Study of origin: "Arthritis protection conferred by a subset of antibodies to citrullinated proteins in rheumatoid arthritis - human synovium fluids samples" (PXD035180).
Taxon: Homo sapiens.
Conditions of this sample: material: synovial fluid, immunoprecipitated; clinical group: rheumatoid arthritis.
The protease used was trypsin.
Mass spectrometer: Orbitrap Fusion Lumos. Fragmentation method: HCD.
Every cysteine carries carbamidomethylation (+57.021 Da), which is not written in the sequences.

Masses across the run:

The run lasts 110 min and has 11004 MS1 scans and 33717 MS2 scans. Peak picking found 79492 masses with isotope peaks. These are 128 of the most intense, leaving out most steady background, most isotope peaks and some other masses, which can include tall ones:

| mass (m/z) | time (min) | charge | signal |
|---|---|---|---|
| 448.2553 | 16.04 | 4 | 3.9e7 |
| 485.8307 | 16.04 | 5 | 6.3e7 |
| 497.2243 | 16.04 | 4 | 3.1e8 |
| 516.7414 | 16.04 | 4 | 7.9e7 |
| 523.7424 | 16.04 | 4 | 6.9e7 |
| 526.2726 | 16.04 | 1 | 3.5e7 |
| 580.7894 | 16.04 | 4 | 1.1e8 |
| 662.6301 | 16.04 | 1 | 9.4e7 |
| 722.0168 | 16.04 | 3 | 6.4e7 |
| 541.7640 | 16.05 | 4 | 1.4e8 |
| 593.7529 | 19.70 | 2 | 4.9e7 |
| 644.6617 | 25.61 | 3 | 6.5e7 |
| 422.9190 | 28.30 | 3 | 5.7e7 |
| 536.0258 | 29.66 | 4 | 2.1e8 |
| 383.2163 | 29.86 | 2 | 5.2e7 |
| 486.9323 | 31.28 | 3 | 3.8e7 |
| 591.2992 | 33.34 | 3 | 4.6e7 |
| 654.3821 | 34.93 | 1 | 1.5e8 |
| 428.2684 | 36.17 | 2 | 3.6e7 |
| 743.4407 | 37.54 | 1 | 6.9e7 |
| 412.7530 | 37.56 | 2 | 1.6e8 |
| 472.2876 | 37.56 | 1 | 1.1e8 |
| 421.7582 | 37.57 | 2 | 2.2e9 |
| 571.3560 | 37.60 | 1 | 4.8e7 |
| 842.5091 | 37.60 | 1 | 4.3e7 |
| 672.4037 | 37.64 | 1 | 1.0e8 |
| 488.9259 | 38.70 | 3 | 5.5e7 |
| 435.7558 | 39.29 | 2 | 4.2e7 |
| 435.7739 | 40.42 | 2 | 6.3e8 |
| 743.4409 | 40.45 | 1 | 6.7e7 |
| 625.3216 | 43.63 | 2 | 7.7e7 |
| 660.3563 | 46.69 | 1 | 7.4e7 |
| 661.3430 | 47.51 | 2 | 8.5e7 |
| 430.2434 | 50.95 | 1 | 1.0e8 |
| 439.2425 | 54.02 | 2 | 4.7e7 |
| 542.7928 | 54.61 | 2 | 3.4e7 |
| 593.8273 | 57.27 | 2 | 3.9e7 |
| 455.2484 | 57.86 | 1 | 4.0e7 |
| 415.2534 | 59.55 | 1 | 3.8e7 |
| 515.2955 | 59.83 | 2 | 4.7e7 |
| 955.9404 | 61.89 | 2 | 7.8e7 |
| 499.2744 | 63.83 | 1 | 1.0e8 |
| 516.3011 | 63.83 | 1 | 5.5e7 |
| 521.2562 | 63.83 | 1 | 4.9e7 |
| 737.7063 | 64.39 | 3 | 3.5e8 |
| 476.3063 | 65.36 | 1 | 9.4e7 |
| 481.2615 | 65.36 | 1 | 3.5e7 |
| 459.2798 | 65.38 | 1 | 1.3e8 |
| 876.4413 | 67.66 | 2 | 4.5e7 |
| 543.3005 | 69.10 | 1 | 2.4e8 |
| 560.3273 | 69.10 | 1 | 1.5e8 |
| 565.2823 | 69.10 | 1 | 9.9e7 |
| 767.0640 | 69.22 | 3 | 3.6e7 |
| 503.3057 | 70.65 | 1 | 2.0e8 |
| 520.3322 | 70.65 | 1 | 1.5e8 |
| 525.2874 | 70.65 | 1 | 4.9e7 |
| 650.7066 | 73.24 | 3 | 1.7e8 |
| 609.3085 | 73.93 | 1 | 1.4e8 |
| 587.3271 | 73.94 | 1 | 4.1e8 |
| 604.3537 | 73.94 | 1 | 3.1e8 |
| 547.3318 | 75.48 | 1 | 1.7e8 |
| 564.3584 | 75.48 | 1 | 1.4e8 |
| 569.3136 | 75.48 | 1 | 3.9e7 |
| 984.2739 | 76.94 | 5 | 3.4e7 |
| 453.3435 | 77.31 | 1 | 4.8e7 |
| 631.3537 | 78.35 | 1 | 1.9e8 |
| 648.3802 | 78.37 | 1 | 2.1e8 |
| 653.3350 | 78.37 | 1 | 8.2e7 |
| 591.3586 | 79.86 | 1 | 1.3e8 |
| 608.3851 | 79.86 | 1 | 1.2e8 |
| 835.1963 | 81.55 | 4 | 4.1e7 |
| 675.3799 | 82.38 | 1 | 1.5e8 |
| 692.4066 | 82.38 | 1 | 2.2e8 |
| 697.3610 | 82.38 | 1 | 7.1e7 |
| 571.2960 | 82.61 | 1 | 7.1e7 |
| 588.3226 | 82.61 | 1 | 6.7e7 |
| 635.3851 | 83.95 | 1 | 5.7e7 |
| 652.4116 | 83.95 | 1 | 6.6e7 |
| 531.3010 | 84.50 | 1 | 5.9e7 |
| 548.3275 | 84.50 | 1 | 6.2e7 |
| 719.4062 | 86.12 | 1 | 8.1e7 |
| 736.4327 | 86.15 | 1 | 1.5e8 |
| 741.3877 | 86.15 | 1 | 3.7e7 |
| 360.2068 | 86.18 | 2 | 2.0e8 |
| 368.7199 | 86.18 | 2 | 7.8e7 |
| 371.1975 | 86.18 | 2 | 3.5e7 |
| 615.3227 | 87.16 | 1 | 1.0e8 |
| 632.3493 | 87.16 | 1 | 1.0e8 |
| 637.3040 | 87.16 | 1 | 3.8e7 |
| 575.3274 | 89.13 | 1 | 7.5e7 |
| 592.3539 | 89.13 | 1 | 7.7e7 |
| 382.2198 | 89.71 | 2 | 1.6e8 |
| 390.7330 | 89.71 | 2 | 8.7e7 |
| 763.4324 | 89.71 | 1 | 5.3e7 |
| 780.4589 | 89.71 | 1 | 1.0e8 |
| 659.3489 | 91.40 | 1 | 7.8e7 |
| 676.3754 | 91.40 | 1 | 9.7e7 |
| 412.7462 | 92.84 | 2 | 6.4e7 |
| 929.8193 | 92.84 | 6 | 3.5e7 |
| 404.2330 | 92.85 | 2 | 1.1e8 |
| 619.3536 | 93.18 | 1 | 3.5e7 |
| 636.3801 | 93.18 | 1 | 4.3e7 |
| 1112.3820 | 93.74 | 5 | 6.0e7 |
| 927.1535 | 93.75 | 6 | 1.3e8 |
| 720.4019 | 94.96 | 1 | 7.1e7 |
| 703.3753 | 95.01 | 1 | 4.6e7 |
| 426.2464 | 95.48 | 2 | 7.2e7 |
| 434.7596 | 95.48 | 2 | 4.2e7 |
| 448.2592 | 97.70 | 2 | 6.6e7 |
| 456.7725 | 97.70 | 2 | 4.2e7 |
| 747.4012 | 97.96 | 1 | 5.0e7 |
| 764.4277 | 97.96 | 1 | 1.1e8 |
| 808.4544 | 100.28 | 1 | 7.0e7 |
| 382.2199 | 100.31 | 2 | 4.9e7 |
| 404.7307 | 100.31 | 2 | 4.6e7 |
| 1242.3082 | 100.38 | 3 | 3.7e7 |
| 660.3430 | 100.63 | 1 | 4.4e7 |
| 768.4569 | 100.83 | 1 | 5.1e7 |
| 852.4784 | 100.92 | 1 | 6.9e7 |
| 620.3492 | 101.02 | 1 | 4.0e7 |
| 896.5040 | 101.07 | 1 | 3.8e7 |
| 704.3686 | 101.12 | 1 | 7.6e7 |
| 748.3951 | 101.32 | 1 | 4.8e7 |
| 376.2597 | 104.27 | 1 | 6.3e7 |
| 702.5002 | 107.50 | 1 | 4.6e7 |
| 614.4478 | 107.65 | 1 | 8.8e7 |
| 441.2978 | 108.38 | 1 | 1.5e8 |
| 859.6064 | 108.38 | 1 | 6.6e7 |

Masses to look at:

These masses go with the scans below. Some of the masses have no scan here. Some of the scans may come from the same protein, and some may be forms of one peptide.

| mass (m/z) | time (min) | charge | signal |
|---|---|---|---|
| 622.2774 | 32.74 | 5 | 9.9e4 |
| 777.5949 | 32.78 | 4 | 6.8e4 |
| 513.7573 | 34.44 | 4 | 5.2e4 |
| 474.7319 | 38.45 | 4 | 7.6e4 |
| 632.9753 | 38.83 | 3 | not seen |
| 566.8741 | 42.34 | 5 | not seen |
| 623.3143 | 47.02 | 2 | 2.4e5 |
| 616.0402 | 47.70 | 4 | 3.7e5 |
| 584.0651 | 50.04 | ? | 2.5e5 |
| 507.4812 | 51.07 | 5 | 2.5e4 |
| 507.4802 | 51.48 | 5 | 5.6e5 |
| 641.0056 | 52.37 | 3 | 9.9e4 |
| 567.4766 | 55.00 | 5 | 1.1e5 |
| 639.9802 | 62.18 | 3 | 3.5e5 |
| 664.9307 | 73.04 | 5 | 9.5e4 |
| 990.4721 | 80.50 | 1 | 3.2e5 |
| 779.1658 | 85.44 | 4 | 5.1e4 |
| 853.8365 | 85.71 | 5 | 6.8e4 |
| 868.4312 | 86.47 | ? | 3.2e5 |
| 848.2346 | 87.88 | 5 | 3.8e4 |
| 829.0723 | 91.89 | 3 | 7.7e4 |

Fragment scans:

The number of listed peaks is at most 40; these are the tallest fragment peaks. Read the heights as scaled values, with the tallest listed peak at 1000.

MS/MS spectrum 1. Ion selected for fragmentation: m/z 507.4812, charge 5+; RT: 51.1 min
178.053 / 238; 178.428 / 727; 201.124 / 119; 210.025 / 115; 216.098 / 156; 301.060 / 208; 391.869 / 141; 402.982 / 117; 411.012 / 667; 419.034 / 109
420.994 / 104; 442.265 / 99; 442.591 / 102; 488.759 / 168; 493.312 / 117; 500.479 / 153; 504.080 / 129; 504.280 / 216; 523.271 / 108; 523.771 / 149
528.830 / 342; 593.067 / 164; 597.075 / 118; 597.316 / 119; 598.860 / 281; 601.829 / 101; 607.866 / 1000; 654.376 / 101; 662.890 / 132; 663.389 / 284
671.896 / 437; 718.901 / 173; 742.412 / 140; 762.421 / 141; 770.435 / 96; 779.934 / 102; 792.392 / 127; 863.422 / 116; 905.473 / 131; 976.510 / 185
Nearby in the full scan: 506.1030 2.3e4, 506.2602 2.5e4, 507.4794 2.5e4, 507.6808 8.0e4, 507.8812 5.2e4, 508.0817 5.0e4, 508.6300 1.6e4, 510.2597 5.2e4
Putative peptide: ISQKGLDYASQQGTAALQKELKR (0.90)
Peaks accounted for:
y11++ 607.87
y12++ 671.90
y9++ 528.83
y11-H2O++ 598.86
prec-NH3^5 13C 504.28
b9 976.51
b9++ 488.76
SQ internal 216.10
b7 742.41
y12-H2O++ 662.89
b8 905.47
prec-NH3^5 504.08
b2 201.12
y8++ 493.31
b10-H2O++ 523.27
y14-H2O++ 770.44

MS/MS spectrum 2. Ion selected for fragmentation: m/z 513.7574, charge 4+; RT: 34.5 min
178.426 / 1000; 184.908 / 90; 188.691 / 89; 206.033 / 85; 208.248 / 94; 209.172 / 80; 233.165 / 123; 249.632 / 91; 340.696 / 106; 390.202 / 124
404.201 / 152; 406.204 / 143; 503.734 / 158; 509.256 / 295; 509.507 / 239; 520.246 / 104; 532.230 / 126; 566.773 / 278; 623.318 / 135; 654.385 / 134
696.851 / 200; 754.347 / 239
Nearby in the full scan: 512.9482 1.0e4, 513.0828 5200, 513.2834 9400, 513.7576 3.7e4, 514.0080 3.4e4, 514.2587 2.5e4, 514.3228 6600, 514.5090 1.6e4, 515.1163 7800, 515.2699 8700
Putative peptide: RGCGTKFLSYKFSNSGSR (0.90)
Peaks accounted for:
prec-H2O++++ 509.26
y10++ 566.77
prec-H2O++++ 13C 509.51
y7 754.35
y12++ 696.85
b7++ 404.20
y4 406.20
y11++ 623.32
b5 532.23
y5 520.25

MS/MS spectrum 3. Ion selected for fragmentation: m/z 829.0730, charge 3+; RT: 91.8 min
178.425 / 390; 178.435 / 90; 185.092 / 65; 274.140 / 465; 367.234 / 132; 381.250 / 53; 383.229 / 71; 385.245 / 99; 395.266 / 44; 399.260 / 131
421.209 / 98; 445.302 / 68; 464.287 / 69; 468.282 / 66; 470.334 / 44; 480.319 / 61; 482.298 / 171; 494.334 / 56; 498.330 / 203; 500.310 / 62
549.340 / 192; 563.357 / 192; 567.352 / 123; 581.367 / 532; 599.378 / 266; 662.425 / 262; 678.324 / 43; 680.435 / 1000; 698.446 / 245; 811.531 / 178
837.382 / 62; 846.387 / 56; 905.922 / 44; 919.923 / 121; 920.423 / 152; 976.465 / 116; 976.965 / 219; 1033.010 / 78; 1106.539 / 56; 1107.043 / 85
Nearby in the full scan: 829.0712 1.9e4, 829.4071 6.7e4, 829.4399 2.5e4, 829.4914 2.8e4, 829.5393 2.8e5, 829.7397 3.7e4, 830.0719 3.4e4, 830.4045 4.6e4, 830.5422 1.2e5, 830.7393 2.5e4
Putative peptide: KGHIYQGS[+27.9949]EADSVFSGFLIFPSA (0.10); KGHIYQGSEADSVFS[+27.9949]GFLIFPSA (0.10); KGHIYQGSEADS[+27.9949]VFSGFLIFPSA (0.10)
Same sequence; the site is what is uncertain.
Peaks accounted for (top candidate):
y3 274.14
b18++ 13C 976.97
b17++ 13C 920.42
b17++ 919.92
b18++ 976.47
y4 421.21
b20++ 13C 1107.04
b19++ 1033.01
b16-H2O++ 837.38
b16++ 846.39
b20++ 1106.54

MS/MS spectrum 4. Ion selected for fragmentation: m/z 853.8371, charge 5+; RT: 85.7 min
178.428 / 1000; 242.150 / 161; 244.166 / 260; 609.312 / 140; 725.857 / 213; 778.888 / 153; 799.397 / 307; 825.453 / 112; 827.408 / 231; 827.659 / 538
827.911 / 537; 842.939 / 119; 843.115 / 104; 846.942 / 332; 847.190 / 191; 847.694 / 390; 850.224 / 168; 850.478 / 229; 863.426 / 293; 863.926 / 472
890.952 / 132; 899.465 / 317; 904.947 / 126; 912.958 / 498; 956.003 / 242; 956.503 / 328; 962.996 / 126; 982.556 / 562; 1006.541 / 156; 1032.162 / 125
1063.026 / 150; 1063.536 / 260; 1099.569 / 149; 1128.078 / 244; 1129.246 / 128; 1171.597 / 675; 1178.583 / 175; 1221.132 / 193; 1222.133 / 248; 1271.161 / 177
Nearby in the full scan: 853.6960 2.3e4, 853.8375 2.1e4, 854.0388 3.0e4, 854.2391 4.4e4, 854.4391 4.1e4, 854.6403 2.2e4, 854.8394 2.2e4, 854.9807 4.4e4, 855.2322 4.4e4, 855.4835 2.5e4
Putative peptide: RSLGFCDTTNKGLFQVVSGGMVLQLQQGDQVWVEKDPK (0.90)
Peaks accounted for:
y21++ 1171.60
b16++ 912.96
b15++ 13C 863.93
y16++ 13C 956.50
y15++ 899.47
b14++ 799.40
b15++ 863.43
b20++ 13C 1063.54
y2 244.17
y20++ 1128.08
y16++ 956.00
b13++ 725.86
y22++ 1221.13
y13++ 778.89
b20++ 1063.03
y19++ 1099.57
y15-NH3++ 890.95

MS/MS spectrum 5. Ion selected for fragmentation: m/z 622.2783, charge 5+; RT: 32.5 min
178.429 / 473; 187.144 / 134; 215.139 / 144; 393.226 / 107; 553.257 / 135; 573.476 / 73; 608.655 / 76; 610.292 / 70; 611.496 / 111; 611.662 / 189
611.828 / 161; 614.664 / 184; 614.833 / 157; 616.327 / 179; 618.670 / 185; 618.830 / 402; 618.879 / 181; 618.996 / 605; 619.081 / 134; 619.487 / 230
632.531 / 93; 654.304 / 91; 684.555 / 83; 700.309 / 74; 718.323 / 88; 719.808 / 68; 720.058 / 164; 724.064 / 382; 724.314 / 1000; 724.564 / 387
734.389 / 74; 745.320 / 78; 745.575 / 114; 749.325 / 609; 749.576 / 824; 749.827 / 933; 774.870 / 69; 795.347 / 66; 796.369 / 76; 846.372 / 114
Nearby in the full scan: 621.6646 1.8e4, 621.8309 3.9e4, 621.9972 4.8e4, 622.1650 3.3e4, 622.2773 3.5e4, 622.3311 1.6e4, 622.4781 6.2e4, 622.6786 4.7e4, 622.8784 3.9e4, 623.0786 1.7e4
Putative peptide: ITCAKQDSCRSQLCECDKAAATCFAR (0.90)
Peaks accounted for:
prec-NH3^5 618.88
b2 215.14
y4 553.26
a2 187.14
prec-NH3^5 13C 619.08
b14-NH3++ 846.37
y3 393.23
y5 654.30
b12++ 718.32
y12++ 700.31
b13++ 774.87

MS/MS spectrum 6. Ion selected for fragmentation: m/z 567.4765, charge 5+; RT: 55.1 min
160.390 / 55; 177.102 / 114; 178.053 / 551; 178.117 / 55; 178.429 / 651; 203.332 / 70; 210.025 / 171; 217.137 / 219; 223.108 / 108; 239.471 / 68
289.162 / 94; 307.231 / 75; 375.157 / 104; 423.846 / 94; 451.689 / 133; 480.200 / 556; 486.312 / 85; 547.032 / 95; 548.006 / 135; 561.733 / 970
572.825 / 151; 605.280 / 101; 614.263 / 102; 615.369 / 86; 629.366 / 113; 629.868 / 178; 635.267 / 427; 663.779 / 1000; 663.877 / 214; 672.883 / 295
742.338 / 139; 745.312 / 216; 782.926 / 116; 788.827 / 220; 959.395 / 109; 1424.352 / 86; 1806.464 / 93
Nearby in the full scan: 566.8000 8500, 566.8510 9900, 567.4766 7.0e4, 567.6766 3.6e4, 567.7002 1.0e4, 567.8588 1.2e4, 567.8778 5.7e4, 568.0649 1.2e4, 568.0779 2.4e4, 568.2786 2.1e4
Putative peptide: MIKLTTGKEAALSYGFYGCHCGVGGR (0.90)
Peaks accounted for:
y12++ 663.78
y10++ 561.73
y9++ 480.20
y11++ 635.27
b13++ 672.88
y14++ 788.83
a2 217.14
y13++ 745.31
b13-H2O++ 663.88
b11++ 572.83
y7 742.34
y8++ 451.69
b15++ 782.93
b12++ 629.37
y9 959.40
y6 605.28
y3 289.16
y11+++ 423.85
b4 486.31

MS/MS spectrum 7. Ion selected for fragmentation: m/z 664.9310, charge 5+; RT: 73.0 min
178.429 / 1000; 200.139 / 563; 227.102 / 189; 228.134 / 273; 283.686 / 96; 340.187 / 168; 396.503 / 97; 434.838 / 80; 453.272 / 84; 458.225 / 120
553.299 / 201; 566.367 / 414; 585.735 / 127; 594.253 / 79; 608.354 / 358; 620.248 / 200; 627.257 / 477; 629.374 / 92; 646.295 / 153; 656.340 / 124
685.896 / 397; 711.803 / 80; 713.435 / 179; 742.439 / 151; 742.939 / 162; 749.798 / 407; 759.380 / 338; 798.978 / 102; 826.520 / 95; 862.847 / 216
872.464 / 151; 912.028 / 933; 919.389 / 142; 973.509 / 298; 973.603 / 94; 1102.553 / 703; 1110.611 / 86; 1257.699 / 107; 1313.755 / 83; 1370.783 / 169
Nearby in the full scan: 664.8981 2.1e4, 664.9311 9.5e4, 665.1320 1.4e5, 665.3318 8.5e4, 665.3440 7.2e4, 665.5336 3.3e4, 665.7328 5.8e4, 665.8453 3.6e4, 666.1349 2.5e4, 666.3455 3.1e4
Putative peptide: CPTCPTCHKCPVPELLGGPSVFIFPPKPK (0.90)
Peaks accounted for:
y17++ 912.03
y5 566.37
y13++ 685.90
y17+++ 608.35
LGG internal 228.13
b14++ 862.85
PE internal 227.10
y6 713.44
y13 1370.78
PEL internal 340.19
y14++ 13C 742.94
y14++ 742.44
b15++ 919.39
y15++ 798.98
y5++ 283.69
y7 826.52
PELL internal 453.27
y12 1313.76
b10+++ 434.84

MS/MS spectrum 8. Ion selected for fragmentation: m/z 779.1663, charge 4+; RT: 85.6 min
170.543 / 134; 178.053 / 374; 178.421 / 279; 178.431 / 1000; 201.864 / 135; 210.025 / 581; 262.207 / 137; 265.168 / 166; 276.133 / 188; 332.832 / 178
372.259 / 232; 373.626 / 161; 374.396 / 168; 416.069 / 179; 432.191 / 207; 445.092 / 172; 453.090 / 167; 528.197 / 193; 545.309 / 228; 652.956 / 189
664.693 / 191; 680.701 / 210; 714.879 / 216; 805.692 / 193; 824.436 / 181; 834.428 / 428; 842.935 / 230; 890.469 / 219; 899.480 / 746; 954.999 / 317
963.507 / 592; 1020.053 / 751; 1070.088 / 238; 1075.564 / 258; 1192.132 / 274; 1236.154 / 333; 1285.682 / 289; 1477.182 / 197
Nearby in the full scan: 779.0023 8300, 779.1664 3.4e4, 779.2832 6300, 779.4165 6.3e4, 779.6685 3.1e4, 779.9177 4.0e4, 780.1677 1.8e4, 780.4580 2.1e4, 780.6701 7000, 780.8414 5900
Putative peptide: GLFQVVSGGMVLQLQQGDQVWVEKDPKK (0.90)
Peaks accounted for:
y17++ 1020.05
y15++ 899.48
y16++ 963.51
y14-NH3++ 834.43
y16-NH3++ 955.00
y21++ 1192.13
b11 1075.56
y3 372.26
y14++ 842.94
b5 545.31
y15-H2O++ 890.47
y12++ 714.88
FQ internal 276.13

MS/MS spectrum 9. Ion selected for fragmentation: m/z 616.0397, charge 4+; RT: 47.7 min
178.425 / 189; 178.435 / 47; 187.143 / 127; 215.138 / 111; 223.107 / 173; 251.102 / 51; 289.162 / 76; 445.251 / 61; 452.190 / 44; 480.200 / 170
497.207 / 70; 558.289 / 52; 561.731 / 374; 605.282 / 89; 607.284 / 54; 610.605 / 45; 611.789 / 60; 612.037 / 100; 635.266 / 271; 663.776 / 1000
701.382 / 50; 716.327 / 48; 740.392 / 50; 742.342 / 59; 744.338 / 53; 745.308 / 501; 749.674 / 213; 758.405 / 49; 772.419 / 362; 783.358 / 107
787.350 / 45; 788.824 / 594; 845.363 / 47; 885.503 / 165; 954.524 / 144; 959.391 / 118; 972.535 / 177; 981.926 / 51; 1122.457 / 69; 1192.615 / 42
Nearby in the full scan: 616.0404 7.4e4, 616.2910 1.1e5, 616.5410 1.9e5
Relative to scan 6, the neutral mass is about 372.22 Da lighter. Recurring here: that scan's y7, y9, y9++, y10++, y11++, y12++, y13++ and y14++.
Putative peptide: LTTGKEAALSYGFYGCHCGVGGR (0.99)
Peaks accounted for:
y12++ 663.78
y14++ 788.82
y13++ 745.31
y10++ 561.73
b8 772.42
y11++ 635.27
y21+++ 749.67
b10 972.54
SY-CO internal 223.11
y9++ 480.20
b9 885.50
b10-H2O 954.52
a2 187.14
y9 959.39
b2 215.14
y22+++ 783.36
prec-NH3++++ 13C 612.04
y6 605.28
y3 289.16
y13+++ 497.21
y10 1122.46
y5 445.25
prec-NH3++++ 611.79
y7 742.34
SY internal 251.10
b7 701.38
y15++ 845.36
b12 1192.62

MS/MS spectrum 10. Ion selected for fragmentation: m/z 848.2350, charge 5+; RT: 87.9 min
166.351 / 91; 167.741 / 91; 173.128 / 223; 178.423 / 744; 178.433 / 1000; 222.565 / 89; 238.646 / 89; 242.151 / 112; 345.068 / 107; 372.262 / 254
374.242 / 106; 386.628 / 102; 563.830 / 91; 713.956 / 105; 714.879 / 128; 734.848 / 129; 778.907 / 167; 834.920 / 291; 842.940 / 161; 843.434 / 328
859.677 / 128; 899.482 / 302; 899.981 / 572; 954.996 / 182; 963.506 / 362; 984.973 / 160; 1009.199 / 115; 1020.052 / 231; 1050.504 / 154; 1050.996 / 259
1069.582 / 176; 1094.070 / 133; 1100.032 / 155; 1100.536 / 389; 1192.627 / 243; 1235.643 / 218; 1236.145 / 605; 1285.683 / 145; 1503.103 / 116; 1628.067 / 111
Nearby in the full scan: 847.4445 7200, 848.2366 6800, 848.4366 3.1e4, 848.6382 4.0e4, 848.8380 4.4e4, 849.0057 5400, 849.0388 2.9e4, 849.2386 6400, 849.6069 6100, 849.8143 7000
Compared with scan 8, this peptide measures about 1123.50 Da heavier. Shared peaks include that scan's y3, y12++, y14++, y15++, y16++ and y17++.
Putative peptide: SLGFCDTTNKGLFQVVSGGMVLQLQQGDQVWVEKDPKK (0.90)
Peaks accounted for:
y22++ 13C 1236.15
y15++ 13C 899.98
b21++ 13C 1100.54
y16++ 963.51
y15++ 899.48
b15++ 834.92
b20++ 13C 1051.00
y3 372.26
y17++ 1020.05
a2 173.13
y22++ 1235.64
y16-NH3++ 955.00
y18++ 1069.58
y13++ 778.91
y14++ 842.94
b19++ 984.97
b21++ 1100.03
b20++ 1050.50
y12++ 714.88

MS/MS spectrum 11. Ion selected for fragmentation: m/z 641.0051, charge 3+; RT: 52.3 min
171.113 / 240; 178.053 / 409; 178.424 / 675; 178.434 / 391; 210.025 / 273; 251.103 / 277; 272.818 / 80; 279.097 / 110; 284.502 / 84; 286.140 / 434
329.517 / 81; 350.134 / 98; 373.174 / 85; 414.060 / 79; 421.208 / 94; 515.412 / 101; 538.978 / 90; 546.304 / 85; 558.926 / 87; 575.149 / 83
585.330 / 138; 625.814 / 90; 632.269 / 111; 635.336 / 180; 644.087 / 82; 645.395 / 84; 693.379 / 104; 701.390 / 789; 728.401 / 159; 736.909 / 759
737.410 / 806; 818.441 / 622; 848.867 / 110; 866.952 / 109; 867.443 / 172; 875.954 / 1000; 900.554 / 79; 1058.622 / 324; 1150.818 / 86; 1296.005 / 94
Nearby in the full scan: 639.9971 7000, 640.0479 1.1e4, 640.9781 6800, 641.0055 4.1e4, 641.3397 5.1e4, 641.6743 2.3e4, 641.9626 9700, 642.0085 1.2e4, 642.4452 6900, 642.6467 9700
Putative peptide: GLDYASQQGTAALQKELK (0.90)
Peaks accounted for:
y16++ 875.95
y14++ 13C 737.41
y13++ 701.39
y14++ 736.91
y15++ 818.44
b3 286.14
y10 1058.62
DY-CO internal 251.10
b2 171.11
prec-NH3+++ 635.34
y16-NH3++ 867.44
y14-NH3++ 728.40
y11-NH3++ 585.33
DY internal 279.10
y16-H2O++ 866.95
DYA internal 350.13
y5 645.40
y8 900.55

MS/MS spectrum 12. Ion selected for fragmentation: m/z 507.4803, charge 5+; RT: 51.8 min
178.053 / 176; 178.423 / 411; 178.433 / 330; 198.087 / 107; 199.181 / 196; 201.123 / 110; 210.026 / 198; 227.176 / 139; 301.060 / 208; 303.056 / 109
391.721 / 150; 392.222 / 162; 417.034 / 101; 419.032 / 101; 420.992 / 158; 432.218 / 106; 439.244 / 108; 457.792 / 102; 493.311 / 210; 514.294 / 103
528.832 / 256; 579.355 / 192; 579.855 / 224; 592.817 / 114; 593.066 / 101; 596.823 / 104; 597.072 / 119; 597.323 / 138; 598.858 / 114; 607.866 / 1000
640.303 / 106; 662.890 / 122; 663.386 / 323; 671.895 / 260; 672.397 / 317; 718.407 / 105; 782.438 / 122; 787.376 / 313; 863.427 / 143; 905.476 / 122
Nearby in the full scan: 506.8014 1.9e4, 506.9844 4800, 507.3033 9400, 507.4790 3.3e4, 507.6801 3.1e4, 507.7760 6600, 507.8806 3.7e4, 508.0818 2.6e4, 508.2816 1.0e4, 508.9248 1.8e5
The same precursor as scan 1. The peaks in common include that scan's b2, b8, y8++, y9++, y11++ and y12++.
Putative peptide: ISQKGLDYASQQGTAALQKELKR (0.90)
Peaks accounted for:
y11++ 607.87
y12-NH3++ 663.39
y12++ 13C 672.40
y12++ 671.90
y9++ 528.83
y10++ 13C 579.86
y8++ 493.31
y10++ 579.36
b8 905.48
y12-H2O++ 662.89
y11-H2O++ 598.86
b2 201.12
b5 514.29
y7++ 457.79

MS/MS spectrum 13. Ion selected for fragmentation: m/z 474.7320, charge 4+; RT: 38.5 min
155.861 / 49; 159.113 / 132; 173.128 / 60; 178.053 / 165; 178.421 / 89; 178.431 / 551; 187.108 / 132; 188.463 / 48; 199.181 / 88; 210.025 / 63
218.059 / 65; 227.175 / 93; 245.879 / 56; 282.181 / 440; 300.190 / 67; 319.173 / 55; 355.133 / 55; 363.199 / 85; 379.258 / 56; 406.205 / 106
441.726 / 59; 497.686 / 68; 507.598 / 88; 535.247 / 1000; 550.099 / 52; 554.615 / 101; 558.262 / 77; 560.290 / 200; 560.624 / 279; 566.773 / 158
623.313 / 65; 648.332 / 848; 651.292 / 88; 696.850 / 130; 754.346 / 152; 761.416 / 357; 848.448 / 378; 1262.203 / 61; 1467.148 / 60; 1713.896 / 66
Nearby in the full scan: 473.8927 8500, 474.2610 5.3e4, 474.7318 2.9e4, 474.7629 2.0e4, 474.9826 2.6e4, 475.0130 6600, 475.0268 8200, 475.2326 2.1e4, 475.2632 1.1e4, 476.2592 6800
Relative to scan 2, the neutral mass is about 156.10 Da lighter. Shared peaks include scan 2's y4, y7, y10++, y11++ and y12++.
Putative peptide: GCGTKFLSYKFSNSGSR (0.99)
Peaks accounted for:
y15+++ 13C 560.62
y15+++ 560.29
y10++ 566.77
y7 754.35
y12++ 696.85
y4 406.21
y13+++ 507.60
b6 651.29
y10-NH3++ 558.26
b2 218.06
y11++ 623.31
y8++ 441.73
y3 319.17

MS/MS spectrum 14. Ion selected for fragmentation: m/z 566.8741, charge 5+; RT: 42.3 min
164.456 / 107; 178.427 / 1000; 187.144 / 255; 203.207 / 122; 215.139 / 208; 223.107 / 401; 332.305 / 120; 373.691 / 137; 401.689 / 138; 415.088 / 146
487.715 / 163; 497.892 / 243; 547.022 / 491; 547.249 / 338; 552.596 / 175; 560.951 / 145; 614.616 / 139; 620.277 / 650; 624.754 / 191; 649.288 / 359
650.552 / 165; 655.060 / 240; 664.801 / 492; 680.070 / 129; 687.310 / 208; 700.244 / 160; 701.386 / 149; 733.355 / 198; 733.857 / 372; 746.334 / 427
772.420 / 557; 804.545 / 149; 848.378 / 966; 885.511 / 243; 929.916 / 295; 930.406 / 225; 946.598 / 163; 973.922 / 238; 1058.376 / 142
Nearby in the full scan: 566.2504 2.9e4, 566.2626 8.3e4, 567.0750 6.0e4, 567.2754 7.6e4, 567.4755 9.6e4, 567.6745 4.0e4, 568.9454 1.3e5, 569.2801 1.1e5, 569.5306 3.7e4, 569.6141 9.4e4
Against scan 9, this peptide measures about 369.20 Da heavier. Recurring here: that scan's b2, b7, b8 and b9. Shifted by that mass, divided by the ion's charge: that scan's y9++ to 664.80 (y13++ here), y10++ to 746.33 (y14++ here), y12++ to 848.38 (y16++ here), y13++ to 929.92 (y17++ here), y13+++ to 620.28 (y17+++ here).
Putative peptide: LTTGKEAALSYGFYGCHCGVGGRGSPK (0.90)
Peaks accounted for:
y16++ 848.38
y17+++ 620.28
b8 772.42
y13++ 664.80
y14++ 746.33
y18+++ 649.29
y17++ 929.92
a2 187.14
b9 885.51
y14+++ 497.89
b2 215.14
b7 701.39

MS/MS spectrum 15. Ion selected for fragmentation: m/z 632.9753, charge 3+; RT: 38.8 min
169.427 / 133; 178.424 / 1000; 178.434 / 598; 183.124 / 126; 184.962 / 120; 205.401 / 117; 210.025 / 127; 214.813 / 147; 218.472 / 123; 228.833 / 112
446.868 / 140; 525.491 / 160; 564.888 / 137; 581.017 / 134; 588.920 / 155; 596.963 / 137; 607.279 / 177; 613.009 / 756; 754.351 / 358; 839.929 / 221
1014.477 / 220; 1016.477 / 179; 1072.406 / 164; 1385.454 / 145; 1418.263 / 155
Putative peptide: GCGTKFLSYKFSNSGSR via the M+1 peak (0.90)
Peaks accounted for:
y7 754.35
y15++ 839.93
b9 1014.48
y6 607.28

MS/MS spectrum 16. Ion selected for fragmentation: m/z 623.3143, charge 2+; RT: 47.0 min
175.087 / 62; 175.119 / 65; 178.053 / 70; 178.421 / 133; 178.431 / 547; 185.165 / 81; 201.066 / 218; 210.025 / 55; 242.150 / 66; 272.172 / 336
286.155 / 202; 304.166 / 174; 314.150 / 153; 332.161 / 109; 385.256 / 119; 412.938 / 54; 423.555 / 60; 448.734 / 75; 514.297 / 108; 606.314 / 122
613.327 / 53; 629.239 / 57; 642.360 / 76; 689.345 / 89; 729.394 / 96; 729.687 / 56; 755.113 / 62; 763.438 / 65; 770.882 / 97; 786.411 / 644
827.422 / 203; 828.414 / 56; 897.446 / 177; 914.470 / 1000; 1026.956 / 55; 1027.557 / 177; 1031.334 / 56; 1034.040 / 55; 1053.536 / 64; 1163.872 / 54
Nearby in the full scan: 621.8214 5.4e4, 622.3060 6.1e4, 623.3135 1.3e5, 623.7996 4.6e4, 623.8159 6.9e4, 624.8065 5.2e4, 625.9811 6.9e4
Putative peptide: not identified

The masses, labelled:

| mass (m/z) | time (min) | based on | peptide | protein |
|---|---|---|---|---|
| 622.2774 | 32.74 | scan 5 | ITCAKQDSCRSQLCECDKAAATCFAR | PLA2G2A |
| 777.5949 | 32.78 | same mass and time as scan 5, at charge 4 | ITCAKQDSCRSQLCECDKAAATCFAR | PLA2G2A |
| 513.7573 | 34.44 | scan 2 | RGCGTKFLSYKFSNSGSR | PLA2G2A |
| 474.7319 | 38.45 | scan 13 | GCGTKFLSYKFSNSGSR | PLA2G2A |
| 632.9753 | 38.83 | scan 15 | GCGTKFLSYKFSNSGSR via the M+1 peak | PLA2G2A |
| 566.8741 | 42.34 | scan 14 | LTTGKEAALSYGFYGCHCGVGGRGSPK | PLA2G2A |
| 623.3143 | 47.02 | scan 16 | unlabelled | - |
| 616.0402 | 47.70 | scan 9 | LTTGKEAALSYGFYGCHCGVGGR | PLA2G2A |
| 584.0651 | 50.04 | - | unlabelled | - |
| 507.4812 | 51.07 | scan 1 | ISQKGLDYASQQGTAALQKELKR | BPI |
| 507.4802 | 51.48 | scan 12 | ISQKGLDYASQQGTAALQKELKR | BPI |
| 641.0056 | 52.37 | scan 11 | GLDYASQQGTAALQKELK | BPI |
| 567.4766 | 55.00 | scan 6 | MIKLTTGKEAALSYGFYGCHCGVGGR | PLA2G2A |
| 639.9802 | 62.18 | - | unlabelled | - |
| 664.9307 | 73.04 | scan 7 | CPTCPTCHKCPVPELLGGPSVFIFPPKPK | - |
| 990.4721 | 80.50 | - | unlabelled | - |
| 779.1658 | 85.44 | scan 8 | GLFQVVSGGMVLQLQQGDQVWVEKDPKK | C1QA |
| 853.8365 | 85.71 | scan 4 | RSLGFCDTTNKGLFQVVSGGMVLQLQQGDQVWVEKDPK | C1QA |
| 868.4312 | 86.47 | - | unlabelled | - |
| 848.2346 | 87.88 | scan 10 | SLGFCDTTNKGLFQVVSGGMVLQLQQGDQVWVEKDPKK | C1QA |
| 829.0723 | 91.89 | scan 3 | KGHIYQGS[+27.9949]EADSVFSGFLIFPSA (only a guess) | C1QA, if the peptide is right |

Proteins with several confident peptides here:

- Scans 1, 11 and 12: 2 peptides of Bactericidal permeability-increasing protein (BPI, P17213). These scans cover residues 40-62 of its 487 residues.
- Scans 2, 5, 6, 9, 13, 14 and 15: 6 peptides of Phospholipase A2, membrane associated (PLA2G2A, P14555). These scans cover residues 28-57 and 77-120 of its 144 residues.
- Scans 4, 8 and 10: 3 peptides of Complement C1q subcomponent subunit A (C1QA, P02745). These scans cover residues 185-223 of its 245 residues. Scan 3 may belong here too.